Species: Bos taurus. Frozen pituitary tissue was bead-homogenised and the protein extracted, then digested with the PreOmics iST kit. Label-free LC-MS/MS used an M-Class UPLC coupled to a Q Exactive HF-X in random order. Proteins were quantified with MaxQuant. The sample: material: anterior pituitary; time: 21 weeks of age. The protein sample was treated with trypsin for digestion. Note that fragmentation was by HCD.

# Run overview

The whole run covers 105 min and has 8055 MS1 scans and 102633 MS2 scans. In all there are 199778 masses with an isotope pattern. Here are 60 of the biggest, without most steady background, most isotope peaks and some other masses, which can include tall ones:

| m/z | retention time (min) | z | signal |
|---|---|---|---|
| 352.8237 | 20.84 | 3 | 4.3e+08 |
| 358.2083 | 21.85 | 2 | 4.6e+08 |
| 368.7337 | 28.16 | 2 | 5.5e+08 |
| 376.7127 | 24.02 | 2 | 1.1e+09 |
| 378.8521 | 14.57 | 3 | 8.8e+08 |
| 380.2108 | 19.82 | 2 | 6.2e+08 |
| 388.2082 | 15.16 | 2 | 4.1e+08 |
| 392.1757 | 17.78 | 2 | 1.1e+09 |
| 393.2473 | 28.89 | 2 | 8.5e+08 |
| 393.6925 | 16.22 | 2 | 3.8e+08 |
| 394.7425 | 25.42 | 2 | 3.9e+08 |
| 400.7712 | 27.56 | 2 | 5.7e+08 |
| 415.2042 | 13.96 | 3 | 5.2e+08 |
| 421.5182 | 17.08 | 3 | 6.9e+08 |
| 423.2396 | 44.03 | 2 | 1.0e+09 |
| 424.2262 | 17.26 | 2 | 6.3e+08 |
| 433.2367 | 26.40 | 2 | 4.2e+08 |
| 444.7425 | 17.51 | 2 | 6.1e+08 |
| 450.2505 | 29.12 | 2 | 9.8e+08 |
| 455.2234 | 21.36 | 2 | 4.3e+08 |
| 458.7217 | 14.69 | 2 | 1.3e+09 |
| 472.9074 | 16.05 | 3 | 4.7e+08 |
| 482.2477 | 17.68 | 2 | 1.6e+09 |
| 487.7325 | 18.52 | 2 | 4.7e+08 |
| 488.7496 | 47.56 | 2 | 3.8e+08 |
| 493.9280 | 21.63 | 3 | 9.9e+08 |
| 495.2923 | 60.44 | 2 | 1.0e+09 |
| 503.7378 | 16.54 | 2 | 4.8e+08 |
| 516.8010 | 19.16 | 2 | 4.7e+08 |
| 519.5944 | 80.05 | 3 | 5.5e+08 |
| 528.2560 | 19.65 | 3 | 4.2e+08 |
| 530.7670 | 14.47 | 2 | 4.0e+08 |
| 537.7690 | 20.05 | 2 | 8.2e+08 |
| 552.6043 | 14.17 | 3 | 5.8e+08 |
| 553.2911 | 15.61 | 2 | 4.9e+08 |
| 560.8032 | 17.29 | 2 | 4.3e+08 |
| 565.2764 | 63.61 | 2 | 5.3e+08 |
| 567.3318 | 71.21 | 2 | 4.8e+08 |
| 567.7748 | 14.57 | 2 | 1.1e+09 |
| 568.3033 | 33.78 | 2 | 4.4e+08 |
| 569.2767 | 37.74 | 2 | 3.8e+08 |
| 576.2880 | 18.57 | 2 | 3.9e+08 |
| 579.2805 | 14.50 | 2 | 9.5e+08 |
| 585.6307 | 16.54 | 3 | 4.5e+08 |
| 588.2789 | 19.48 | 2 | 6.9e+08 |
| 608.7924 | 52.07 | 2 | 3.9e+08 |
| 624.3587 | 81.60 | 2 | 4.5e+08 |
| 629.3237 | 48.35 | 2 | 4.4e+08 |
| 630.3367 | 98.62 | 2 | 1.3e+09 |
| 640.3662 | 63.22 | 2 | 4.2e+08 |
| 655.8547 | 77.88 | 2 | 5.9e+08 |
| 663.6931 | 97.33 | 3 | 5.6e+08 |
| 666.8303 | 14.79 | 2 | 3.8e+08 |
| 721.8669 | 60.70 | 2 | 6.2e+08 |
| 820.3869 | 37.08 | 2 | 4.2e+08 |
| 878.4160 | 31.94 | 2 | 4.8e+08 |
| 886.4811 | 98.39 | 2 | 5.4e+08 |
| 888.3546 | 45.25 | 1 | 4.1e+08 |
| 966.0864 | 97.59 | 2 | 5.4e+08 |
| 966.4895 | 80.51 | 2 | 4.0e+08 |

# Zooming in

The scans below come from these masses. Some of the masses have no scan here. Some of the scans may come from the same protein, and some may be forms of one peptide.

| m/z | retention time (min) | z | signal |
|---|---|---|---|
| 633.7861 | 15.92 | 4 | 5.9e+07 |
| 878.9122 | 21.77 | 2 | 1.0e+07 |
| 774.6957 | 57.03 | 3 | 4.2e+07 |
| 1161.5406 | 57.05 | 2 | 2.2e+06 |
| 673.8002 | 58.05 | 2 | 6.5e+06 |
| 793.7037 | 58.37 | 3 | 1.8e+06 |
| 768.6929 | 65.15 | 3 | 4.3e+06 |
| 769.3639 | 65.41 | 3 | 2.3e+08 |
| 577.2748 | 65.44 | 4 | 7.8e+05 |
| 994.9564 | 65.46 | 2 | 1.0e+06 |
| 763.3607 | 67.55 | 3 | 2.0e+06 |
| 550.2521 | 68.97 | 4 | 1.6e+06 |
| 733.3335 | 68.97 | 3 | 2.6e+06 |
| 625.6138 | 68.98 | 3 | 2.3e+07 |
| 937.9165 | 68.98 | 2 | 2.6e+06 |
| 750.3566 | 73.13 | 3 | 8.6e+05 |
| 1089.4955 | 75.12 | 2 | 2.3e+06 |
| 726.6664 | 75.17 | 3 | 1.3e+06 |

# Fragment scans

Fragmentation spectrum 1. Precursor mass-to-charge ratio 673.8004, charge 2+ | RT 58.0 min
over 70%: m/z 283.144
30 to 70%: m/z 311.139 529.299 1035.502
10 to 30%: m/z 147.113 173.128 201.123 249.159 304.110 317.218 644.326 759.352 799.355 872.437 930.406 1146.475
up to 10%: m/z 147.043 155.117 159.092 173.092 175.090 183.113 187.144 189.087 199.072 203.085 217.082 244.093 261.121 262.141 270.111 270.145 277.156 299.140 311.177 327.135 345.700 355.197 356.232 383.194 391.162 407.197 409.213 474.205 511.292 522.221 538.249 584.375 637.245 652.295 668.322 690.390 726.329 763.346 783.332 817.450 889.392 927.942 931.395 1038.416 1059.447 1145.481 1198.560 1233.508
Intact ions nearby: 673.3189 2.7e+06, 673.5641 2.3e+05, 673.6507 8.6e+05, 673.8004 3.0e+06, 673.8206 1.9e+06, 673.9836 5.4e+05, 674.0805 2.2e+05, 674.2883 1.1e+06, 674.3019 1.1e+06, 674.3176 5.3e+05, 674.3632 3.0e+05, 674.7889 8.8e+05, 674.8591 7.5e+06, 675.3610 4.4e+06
Rank 1: LSSEMFNEFDK, 99%
Protein: Prolactin (PRL, P01239)
Assignments: 147.113: y1; 173.128: a2; 183.113: b2-H2O; 201.123: b2; 262.141: y2; 270.145: b3-H2O; 391.162: internal FNE; 409.213: y3; 538.249: y4; 652.295: y5; 799.355: y6; 930.406: y7; 1059.447: y8; 1146.475: y9; 1233.508: y10

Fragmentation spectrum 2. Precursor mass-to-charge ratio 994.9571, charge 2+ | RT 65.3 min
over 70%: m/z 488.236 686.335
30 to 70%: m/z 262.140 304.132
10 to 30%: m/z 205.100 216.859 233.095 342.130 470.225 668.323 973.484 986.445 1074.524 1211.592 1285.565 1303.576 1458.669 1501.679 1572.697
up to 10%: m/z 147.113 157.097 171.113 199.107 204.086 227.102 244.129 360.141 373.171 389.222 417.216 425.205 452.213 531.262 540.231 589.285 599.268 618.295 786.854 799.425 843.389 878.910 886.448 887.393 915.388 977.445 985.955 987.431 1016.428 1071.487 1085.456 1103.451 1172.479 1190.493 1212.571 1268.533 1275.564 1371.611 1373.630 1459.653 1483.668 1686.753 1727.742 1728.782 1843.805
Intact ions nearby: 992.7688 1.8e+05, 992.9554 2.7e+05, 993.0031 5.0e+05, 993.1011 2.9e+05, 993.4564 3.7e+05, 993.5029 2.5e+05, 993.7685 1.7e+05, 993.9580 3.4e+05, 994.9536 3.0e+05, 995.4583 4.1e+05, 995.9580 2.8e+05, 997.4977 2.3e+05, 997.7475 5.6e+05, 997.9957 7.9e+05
Rank 1: TMALNSC[Carbamidomethyl]HTSSLPTPEDK, 99%
Protein: Prolactin (PRL, P01239)
Assignments: 147.113: y1; 171.113: internal PT-CO; 199.107: internal PT; 205.100: a2; 227.102: internal PE; 233.095: b2; 244.129: y2-H2O; 262.140: y2; 304.132: b3; 342.130: internal PED; 373.171: y3-H2O; 389.222: a4; 417.216: b4; 425.205: internal PTPE; 470.225: y4-H2O; 488.236: y4; 531.262: b5; 540.231: internal PTPED; 589.285: y5; 618.295: b6; 668.323: y6-H2O; 686.335: y6; 786.854: y14++; 799.425: y7; 843.389: y15++; 878.910: y16++; 886.448: y8; 915.388: b8; 973.484: y9; 985.955: precursor-H2O++; 986.445: precursor-NH3++; 1016.428: b9; 1074.524: y10; 1085.456: b10-H2O; 1103.451: b10; 1172.479: b11-H2O; 1190.493: b11; 1211.592: y11; 1285.565: b12-H2O; 1303.576: b12; 1371.611: y12; 1458.669: y13; 1483.668: b14-H2O; 1501.679: b14; 1572.697: y14; 1727.742: b16

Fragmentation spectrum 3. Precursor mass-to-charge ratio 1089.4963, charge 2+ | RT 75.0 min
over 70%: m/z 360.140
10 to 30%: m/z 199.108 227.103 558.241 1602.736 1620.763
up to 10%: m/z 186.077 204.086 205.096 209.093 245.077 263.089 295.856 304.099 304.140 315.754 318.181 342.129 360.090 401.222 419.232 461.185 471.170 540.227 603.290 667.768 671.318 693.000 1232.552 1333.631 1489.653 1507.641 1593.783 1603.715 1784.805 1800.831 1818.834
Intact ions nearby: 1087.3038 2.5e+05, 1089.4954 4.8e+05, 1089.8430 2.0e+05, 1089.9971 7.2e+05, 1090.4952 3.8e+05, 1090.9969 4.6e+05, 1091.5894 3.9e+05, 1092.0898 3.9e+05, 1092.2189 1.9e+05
Rank 1: GFITMALNSC[Carbamidomethyl]HTSSLPTPED, 90%
Protein: Prolactin (PRL, P01239)
Assignments: 199.108: internal PT; 205.096: b2; 209.093: internal PE-H2O; 227.103: internal PE; 245.077: y2-H2O; 263.089: y2; 318.181: b3; 342.129: y3-H2O; 360.140: y3; 401.222: b4-H2O; 419.232: b4; 461.185: y4; 540.227: y5-H2O; 558.241: y5; 603.290: b6-H2O; 671.318: y6; 1232.552: b11; 1489.653: b14-H2O; 1507.641: b14; 1602.736: b15-H2O; 1603.715: b15-NH3; 1620.763: b15; 1800.831: b17-H2O; 1818.834: b17

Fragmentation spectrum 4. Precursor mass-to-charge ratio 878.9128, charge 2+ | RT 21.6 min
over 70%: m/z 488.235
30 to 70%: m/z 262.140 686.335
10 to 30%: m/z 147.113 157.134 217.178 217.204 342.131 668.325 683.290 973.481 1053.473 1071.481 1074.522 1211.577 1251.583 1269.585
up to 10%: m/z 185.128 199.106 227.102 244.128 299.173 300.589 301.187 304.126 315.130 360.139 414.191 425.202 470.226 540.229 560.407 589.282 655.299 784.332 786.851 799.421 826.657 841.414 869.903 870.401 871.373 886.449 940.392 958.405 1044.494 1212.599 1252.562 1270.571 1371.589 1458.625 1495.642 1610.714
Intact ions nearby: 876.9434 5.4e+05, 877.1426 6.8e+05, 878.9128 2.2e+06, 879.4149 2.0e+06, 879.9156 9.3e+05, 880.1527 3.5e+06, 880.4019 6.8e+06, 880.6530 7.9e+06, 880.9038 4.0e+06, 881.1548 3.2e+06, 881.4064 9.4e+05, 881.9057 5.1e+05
Compared with scan 2, the neutral mass is about 232.09 Da lighter. Recurring here: that scan's y5, y6, y7, y8, y9, y10, y11 and y14++. Shifted by that mass: scan 2's b4 to 185.128 (b2 here), b5 to 299.173 (b3 here), b8 to 683.290 (b6 here), b9 to 784.332 (b7 here), b10 to 871.373 (b8 here).
Rank 1: ALNSC[Carbamidomethyl]HTSSLPTPEDK, 99%
Protein: Prolactin (PRL, P01239)
Assignments: 147.113: y1; 157.134: a2; 185.128: b2; 199.106: internal PT; 227.102: internal PE; 244.128: y2-H2O; 262.140: y2; 299.173: b3; 342.131: internal PED; 425.202: internal PTPE; 470.226: y4-H2O; 488.235: y4; 540.229: internal PTPED; 589.282: y5; 655.299: a6; 668.325: y6-H2O; 683.290: b6; 686.335: y6; 784.332: b7; 786.851: y14++; 799.421: y7; 869.903: precursor-H2O++; 870.401: precursor-NH3++; 871.373: b8; 886.449: y8; 940.392: b9-H2O; 958.405: b9; 973.481: y9; 1053.473: b10-H2O; 1071.481: b10; 1074.522: y10; 1211.577: y11; 1251.583: b12-H2O; 1252.562: b12-NH3; 1269.585: b12; 1610.714: b15

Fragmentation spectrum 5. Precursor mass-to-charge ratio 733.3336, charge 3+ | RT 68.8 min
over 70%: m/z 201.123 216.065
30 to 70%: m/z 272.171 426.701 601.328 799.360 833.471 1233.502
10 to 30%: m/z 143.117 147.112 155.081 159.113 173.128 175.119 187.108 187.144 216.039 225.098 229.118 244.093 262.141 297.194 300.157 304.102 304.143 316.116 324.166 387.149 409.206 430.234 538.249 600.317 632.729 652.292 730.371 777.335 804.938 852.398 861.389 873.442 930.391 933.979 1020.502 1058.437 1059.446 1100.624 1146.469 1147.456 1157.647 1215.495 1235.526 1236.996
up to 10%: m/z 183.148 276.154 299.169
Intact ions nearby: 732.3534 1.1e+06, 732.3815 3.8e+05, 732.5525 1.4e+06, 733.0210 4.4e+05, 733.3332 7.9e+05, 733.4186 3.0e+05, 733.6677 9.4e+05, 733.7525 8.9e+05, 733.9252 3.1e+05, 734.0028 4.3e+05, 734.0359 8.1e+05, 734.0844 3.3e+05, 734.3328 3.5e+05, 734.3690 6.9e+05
Compared with scan 1, the neutral mass is about 851.39 Da heavier. Recurring here: that scan's y3, y4, y5, y6, y7, y8, y9 and y10.
Rank 1: VSHYIHDLSSEMFNEFDK, 99%
Protein: Prolactin (PRL, P01239)
Assignments: 147.112: y1; 159.113: a2; 187.108: b2; 262.141: y2; 324.166: b3; 409.206: y3; 426.701: b7++; 538.249: y4; 600.317: b5; 652.292: y5; 799.360: y6; 852.398: b7; 930.391: y7; 1059.446: y8; 1146.469: y9; 1215.495: y10-H2O; 1233.502: y10

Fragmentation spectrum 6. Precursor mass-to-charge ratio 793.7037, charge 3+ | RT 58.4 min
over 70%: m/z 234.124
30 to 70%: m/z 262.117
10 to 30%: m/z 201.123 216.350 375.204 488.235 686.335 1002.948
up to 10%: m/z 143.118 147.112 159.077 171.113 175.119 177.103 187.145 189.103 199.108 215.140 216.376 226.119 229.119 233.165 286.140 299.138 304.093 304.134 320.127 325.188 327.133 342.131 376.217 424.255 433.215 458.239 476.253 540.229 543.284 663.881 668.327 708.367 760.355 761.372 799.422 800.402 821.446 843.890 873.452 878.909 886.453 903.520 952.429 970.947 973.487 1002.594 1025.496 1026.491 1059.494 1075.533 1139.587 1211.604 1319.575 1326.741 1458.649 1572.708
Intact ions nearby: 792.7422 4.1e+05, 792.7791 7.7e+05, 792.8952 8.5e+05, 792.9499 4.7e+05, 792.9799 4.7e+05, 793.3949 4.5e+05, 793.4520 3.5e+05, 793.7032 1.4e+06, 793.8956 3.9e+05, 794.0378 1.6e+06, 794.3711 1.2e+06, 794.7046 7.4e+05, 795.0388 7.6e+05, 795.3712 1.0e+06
Against scan 2, this peptide measures about 390.19 Da heavier. Recurring here: scan 2's y6, y7, y8, y9, y11, y13, y14 and y16++.
Rank 1: [Carbamidomethyl]-GFITM[Oxidation]ALNSC[Carbamidomethyl]HTSSLPTPEDK, 70%
Protein: Prolactin (PRL, P01239), if the peptide is right
Assignments: 147.112: y1; 171.113: internal PT-CO; 187.145: internal IT-CO; 199.108: internal PT; 201.123: internal SL; 215.140: internal IT; 234.124: a2; 262.117: b2; 286.140: y5-H2O++; 320.127: internal TM[Oxidation]A; 342.131: internal PED; 375.204: b3; 433.215: internal ITM[Oxidation]A; 458.239: b4-H2O; 476.253: b4; 488.235: y4; 540.229: internal PTPED; 668.327: y6-H2O; 686.335: y6; 799.422: y7; 878.909: y16++; 886.453: y8; 952.429: y17++; 973.487: y9; 1002.948: y18++; 1059.494: b19++; 1211.604: y11; 1458.649: y13; 1572.708: y14

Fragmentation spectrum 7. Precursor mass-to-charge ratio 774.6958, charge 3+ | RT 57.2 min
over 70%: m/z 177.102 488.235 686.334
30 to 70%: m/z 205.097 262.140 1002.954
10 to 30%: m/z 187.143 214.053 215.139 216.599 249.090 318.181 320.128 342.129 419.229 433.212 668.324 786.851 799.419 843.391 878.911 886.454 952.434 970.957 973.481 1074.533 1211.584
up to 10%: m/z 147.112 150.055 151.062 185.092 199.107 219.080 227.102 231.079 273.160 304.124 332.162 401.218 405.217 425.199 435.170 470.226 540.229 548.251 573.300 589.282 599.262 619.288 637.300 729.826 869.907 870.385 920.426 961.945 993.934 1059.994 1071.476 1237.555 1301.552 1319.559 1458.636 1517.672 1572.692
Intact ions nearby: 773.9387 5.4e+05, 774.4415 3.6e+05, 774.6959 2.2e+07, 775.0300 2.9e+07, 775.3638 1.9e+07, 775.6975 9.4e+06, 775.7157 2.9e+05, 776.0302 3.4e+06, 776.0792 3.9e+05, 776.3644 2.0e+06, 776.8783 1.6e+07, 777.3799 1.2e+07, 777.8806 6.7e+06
Relative to scan 3, the neutral mass is about 144.09 Da heavier. Recurring here: scan 3's b2, b3 and b4.
Rank 1: GFITM[Oxidation]ALNSC[Carbamidomethyl]HTSSLPTPEDK, 99%
Protein: Prolactin (PRL, P01239)
Assignments: 147.112: y1; 177.102: a2; 187.143: internal IT-CO; 199.107: internal PT; 205.097: b2; 215.139: internal IT; 219.080: internal M[Oxidation]A; 227.102: internal PE; 231.079: internal TM[Oxidation]-H2O; 249.090: internal TM[Oxidation]; 262.140: y2; 318.181: b3; 320.128: internal TM[Oxidation]A; 332.162: internal M[Oxidation]AL; 342.129: internal PED; 401.218: b4-H2O; 419.229: b4; 425.199: internal PTPE; 433.212: internal ITM[Oxidation]A; 470.226: y4-H2O; 488.235: y4; 540.229: internal PTPED; 548.251: b5-H2O; 573.300: b6-CH4SO; 589.282: y5; 619.288: b6-H2O; 637.300: b6; 668.324: y6-H2O; 686.334: y6; 729.826: y13++; 786.851: y14++; 799.419: y7; 843.391: y15++; 869.907: y16-H2O++; 878.911: y16++; 886.454: y8; 920.426: y17-CH4SO++; 952.434: y17++; 970.957: y18-CH4SO++; 973.481: y9; 1002.954: y18++; 1074.533: y10; 1211.584: y11; 1572.692: y14

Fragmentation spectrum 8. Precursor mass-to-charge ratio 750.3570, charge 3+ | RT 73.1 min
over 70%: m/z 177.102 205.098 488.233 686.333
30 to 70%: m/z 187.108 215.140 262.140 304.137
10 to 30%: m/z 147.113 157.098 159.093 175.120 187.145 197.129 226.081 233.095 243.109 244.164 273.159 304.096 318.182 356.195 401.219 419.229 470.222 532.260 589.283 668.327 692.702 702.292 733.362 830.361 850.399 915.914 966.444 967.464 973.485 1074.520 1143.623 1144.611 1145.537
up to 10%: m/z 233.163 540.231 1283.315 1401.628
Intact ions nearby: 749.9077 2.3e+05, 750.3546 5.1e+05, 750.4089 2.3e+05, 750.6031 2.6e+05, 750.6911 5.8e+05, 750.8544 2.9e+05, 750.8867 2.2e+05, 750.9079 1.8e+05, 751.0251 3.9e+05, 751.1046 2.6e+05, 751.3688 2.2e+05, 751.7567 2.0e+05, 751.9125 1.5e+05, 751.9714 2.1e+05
Against scan 3, this peptide measures about 71.07 Da heavier. Shared peaks include scan 3's b2, b3 and b4.
Rank 1: GFITMALNSCHTSSLPTPEDK, 99%
Protein: Prolactin (PRL, P01239)
Assignments: 147.113: y1; 177.102: a2; 187.145: internal IT-CO; 197.129: internal IT-H2O; 205.098: b2; 215.140: internal IT; 233.095: internal TM; 262.140: y2; 318.182: b3; 401.219: b4-H2O; 419.229: b4; 470.222: y4-H2O; 488.233: y4; 532.260: b5-H2O; 540.231: internal PTPED; 589.283: y5; 668.327: y6-H2O; 686.333: y6; 850.399: y16++; 915.914: y17++; 966.444: y18++; 973.485: y9; 1074.520: y10; 1401.628: y13

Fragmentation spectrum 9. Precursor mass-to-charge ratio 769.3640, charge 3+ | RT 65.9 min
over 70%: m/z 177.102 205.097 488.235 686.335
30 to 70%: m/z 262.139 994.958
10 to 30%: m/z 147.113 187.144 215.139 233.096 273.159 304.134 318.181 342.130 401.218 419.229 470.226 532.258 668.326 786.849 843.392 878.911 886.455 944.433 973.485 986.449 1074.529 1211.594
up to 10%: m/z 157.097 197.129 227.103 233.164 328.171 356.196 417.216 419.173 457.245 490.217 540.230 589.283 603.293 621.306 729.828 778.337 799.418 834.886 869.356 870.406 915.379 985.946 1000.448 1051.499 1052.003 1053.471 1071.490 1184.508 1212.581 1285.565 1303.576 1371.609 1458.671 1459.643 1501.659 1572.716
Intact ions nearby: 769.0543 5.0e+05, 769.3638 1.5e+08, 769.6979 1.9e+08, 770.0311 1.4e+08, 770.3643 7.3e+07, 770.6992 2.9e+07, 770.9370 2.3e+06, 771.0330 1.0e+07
Against scan 8, this peptide measures about 57.02 Da heavier. Shared peaks include that scan's b4, y1, y2, y4, y5, y6, y9 and y10. Moved by the same mass, divided by the ion's charge: scan 8's y16++ to 878.911, y17++ to 944.433, y18++ to 994.958.
Rank 1: GFITMALNSC[Carbamidomethyl]HTSSLPTPEDK, 99%
Protein: Prolactin (PRL, P01239)
Assignments: 147.113: y1; 177.102: a2; 187.144: internal IT-CO; 197.129: internal IT-H2O; 205.097: b2; 215.139: internal IT; 227.103: internal PE; 233.096: internal TM; 262.139: y2; 304.134: internal TMA; 318.181: b3; 342.130: internal PED; 401.218: b4-H2O; 417.216: internal ITMA; 419.229: b4; 470.226: y4-H2O; 488.235: y4; 532.258: b5-H2O; 540.230: internal PTPED; 589.283: y5; 603.293: b6-H2O; 621.306: b6; 668.326: y6-H2O; 686.335: y6; 729.828: y13++; 778.337: y14-NH3++; 786.849: y14++; 799.418: y7; 834.886: y15-NH3++; 843.392: y15++; 870.406: y16-NH3++; 878.911: y16++; 886.455: y8; 944.433: y17++; 973.485: y9; 985.946: y18-H2O++; 986.449: y18-NH3++; 994.958: y18++; 1051.499: y19++; 1052.003: y19++ 13C; 1071.490: b20-H2O++; 1074.529: y10; 1211.594: y11; 1371.609: y12

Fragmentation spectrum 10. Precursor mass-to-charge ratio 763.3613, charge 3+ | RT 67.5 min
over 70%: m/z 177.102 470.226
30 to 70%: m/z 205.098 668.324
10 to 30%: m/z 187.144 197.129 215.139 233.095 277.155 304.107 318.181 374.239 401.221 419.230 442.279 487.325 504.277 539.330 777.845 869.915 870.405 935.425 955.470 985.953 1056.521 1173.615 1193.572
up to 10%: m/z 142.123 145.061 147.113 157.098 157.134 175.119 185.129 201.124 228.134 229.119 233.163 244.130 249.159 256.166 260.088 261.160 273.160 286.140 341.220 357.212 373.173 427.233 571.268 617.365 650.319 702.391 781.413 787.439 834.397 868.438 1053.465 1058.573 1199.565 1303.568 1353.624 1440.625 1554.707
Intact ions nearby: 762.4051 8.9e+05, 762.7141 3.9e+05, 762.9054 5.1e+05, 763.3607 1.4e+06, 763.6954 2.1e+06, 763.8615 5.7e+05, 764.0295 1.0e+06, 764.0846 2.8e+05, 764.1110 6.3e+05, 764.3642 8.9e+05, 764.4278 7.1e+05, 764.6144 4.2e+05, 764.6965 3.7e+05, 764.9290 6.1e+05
Against scan 9, this peptide measures about 18.01 Da lighter. Recurring here: scan 9's b2, b3, b4 and y1. Shifted by that mass: that scan's y2 to 244.130, y4 to 470.226, y5 to 571.268, y6 to 668.324, y7 to 781.413.
Rank 1: GFITMALNSC[Carbamidomethyl]HTSSLPTPED[Dehydrated]K, 75% or GFITMALNSC[Carbamidomethyl]HTSSLPTPE[Dehydrated]DK, 10%
The peaks do not settle the modification site.
Protein: Prolactin (PRL, P01239)
Assignments for the leading candidate: 147.113: y1; 157.134: internal AL-CO; 177.102: a2; 185.129: internal AL; 187.144: internal IT-CO; 197.129: internal IT-H2O; 201.124: internal SL; 205.098: b2; 215.139: internal IT; 228.134: internal LN; 233.095: internal TM; 244.130: y2; 261.160: internal FI; 286.140: y5++; 318.181: b3; 373.173: y3; 401.221: b4-H2O; 419.230: b4; 470.226: y4; 571.268: y5; 650.319: y6-H2O; 668.324: y6; 777.845: y14++; 781.413: y7; 834.397: y15++; 868.438: y8; 869.915: y16++; 935.425: y17++; 955.470: y9; 985.953: y18++; 1056.521: y10; 1193.572: y11; 1353.624: y12; 1440.625: y13; 1554.707: y14

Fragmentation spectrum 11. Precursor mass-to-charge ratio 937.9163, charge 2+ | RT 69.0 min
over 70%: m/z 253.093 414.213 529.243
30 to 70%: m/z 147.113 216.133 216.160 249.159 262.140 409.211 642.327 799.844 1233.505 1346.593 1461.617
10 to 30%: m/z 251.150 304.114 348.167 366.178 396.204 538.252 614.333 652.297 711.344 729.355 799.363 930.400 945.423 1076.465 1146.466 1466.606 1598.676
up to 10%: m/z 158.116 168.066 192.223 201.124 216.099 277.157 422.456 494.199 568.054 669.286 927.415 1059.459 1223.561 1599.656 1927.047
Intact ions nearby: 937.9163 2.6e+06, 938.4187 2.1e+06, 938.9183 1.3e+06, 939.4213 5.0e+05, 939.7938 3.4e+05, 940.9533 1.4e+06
Compared with scan 5, this peptide measures about 323.16 Da lighter. The two peak together, so the shorter may have broken off the longer in the ion source. The peaks in common include that scan's y3, y4, y5, y6, y7, y8, y9 and y10. Moved by the same mass: that scan's b5 to 277.157 (b2 here), b7 to 529.243 (b4 here).
Rank 1: YIHDLSSEMFNEFDK, 99%
Protein: Prolactin (PRL, P01239)
Assignments: 147.113: y1; 201.124: internal LS; 249.159: a2; 251.150: internal IH; 253.093: internal HD; 262.140: y2; 277.157: b2; 304.114: internal SSE; 366.178: internal IHD; 396.204: b3-H2O; 409.211: y3; 414.213: b3; 529.243: b4; 538.252: y4; 614.333: a5; 642.327: b5; 652.297: y5; 669.286: b11++; 711.344: b6-H2O; 729.355: b6; 799.363: y6; 799.844: y13++; 927.415: b8-H2O; 930.400: y7; 945.423: b8; 1059.459: y8; 1076.465: b9; 1146.466: y9; 1223.561: b10; 1233.505: y10; 1346.593: y11; 1461.617: y12; 1466.606: b12; 1598.676: y13

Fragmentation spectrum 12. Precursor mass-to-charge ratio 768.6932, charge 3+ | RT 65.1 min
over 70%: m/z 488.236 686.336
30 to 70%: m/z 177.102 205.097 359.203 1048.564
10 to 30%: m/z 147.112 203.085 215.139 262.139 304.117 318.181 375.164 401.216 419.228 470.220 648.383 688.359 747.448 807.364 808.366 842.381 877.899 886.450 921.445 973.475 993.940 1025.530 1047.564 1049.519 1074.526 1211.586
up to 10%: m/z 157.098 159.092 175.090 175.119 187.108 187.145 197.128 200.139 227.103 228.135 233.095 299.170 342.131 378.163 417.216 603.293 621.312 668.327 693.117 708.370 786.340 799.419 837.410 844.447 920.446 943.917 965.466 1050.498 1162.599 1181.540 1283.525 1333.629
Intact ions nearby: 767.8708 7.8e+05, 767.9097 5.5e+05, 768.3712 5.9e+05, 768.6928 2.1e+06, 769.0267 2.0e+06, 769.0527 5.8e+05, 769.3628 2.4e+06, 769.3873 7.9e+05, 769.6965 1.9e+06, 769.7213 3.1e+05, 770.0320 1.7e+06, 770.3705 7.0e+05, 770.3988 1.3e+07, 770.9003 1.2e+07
Relative to scan 7, this peptide measures about 18.01 Da lighter. The peaks in common include scan 7's y1, y2, y4, y6, y7, y8, y9 and y10. Moved by the same mass, divided by the ion's charge: scan 7's y18++ to 993.940.
Rank 1: GFITMALNS[Dehydrated]C[Carbamidomethyl]H[Oxidation]TSSLPTPEDK, 80% or GFITM[Oxidation]ALNS[Dehydrated]C[Carbamidomethyl]HTSSLPTPEDK, 5%
The peaks do not settle the modification site.
Protein: Prolactin (PRL, P01239)
Assignments for the leading candidate: 147.112: y1; 175.090: internal MA-CO; 177.102: a2; 187.145: internal IT-CO; 197.128: internal IT-H2O; 200.139: internal LN-CO; 203.085: internal MA; 205.097: b2; 215.139: internal IT; 227.103: internal PE; 228.135: internal LN; 233.095: internal TM; 262.139: y2; 299.170: internal ALN; 318.181: b3; 342.131: internal PED; 401.216: b4-H2O; 417.216: internal ITMA; 419.228: b4; 470.220: y4-H2O; 488.236: y4; 603.293: b6-H2O; 621.312: b6; 668.327: y6-H2O; 686.336: y6; 799.419: y7; 842.381: y15++; 877.899: y16++; 886.450: y8; 973.475: y9; 993.940: y18++; 1050.498: y19++; 1074.526: y10

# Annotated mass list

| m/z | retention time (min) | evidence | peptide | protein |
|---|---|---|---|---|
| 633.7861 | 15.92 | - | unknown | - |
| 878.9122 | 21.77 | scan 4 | ALNSC[Carbamidomethyl]HTSSLPTPEDK | PRL |
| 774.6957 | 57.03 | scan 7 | GFITM[Oxidation]ALNSC[Carbamidomethyl]HTSSLPTPEDK | PRL |
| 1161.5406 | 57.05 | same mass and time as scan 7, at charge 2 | GFITM[Oxidation]ALNSC[Carbamidomethyl]HTSSLPTPEDK | PRL |
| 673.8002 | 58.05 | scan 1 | LSSEMFNEFDK | PRL |
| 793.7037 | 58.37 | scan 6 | [Carbamidomethyl]-GFITM[Oxidation]ALNSC[Carbamidomethyl]HTSSLPTPEDK (uncertain) | PRL, if the peptide is right |
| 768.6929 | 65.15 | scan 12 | GFITMALNS[Dehydrated]C[Carbamidomethyl]H[Oxidation]TSSLPTPEDK (site uncertain) | PRL |
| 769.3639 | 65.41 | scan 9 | GFITMALNSC[Carbamidomethyl]HTSSLPTPEDK | PRL |
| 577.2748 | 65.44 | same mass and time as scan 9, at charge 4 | GFITMALNSC[Carbamidomethyl]HTSSLPTPEDK | PRL |
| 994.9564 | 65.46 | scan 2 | TMALNSC[Carbamidomethyl]HTSSLPTPEDK | PRL |
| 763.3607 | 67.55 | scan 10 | GFITMALNSC[Carbamidomethyl]HTSSLPTPED[Dehydrated]K (site uncertain) | PRL |
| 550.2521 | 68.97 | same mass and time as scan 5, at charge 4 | VSHYIHDLSSEMFNEFDK | PRL |
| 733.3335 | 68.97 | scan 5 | VSHYIHDLSSEMFNEFDK | PRL |
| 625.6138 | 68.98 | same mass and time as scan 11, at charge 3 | YIHDLSSEMFNEFDK | PRL |
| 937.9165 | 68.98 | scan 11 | YIHDLSSEMFNEFDK | PRL |
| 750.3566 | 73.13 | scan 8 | GFITMALNSCHTSSLPTPEDK | PRL |
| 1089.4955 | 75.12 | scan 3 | GFITMALNSC[Carbamidomethyl]HTSSLPTPED | PRL |
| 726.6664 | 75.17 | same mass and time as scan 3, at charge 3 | GFITMALNSC[Carbamidomethyl]HTSSLPTPED | PRL |

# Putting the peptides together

- Scans 1, 2, 3, 4, 5, 7, 8, 9, 10, 11 and 12: 7 peptides of Prolactin (PRL, P01239). These scans cover residues 55-72 and 79-99 of its 229 residues. Scan 6 may belong here too.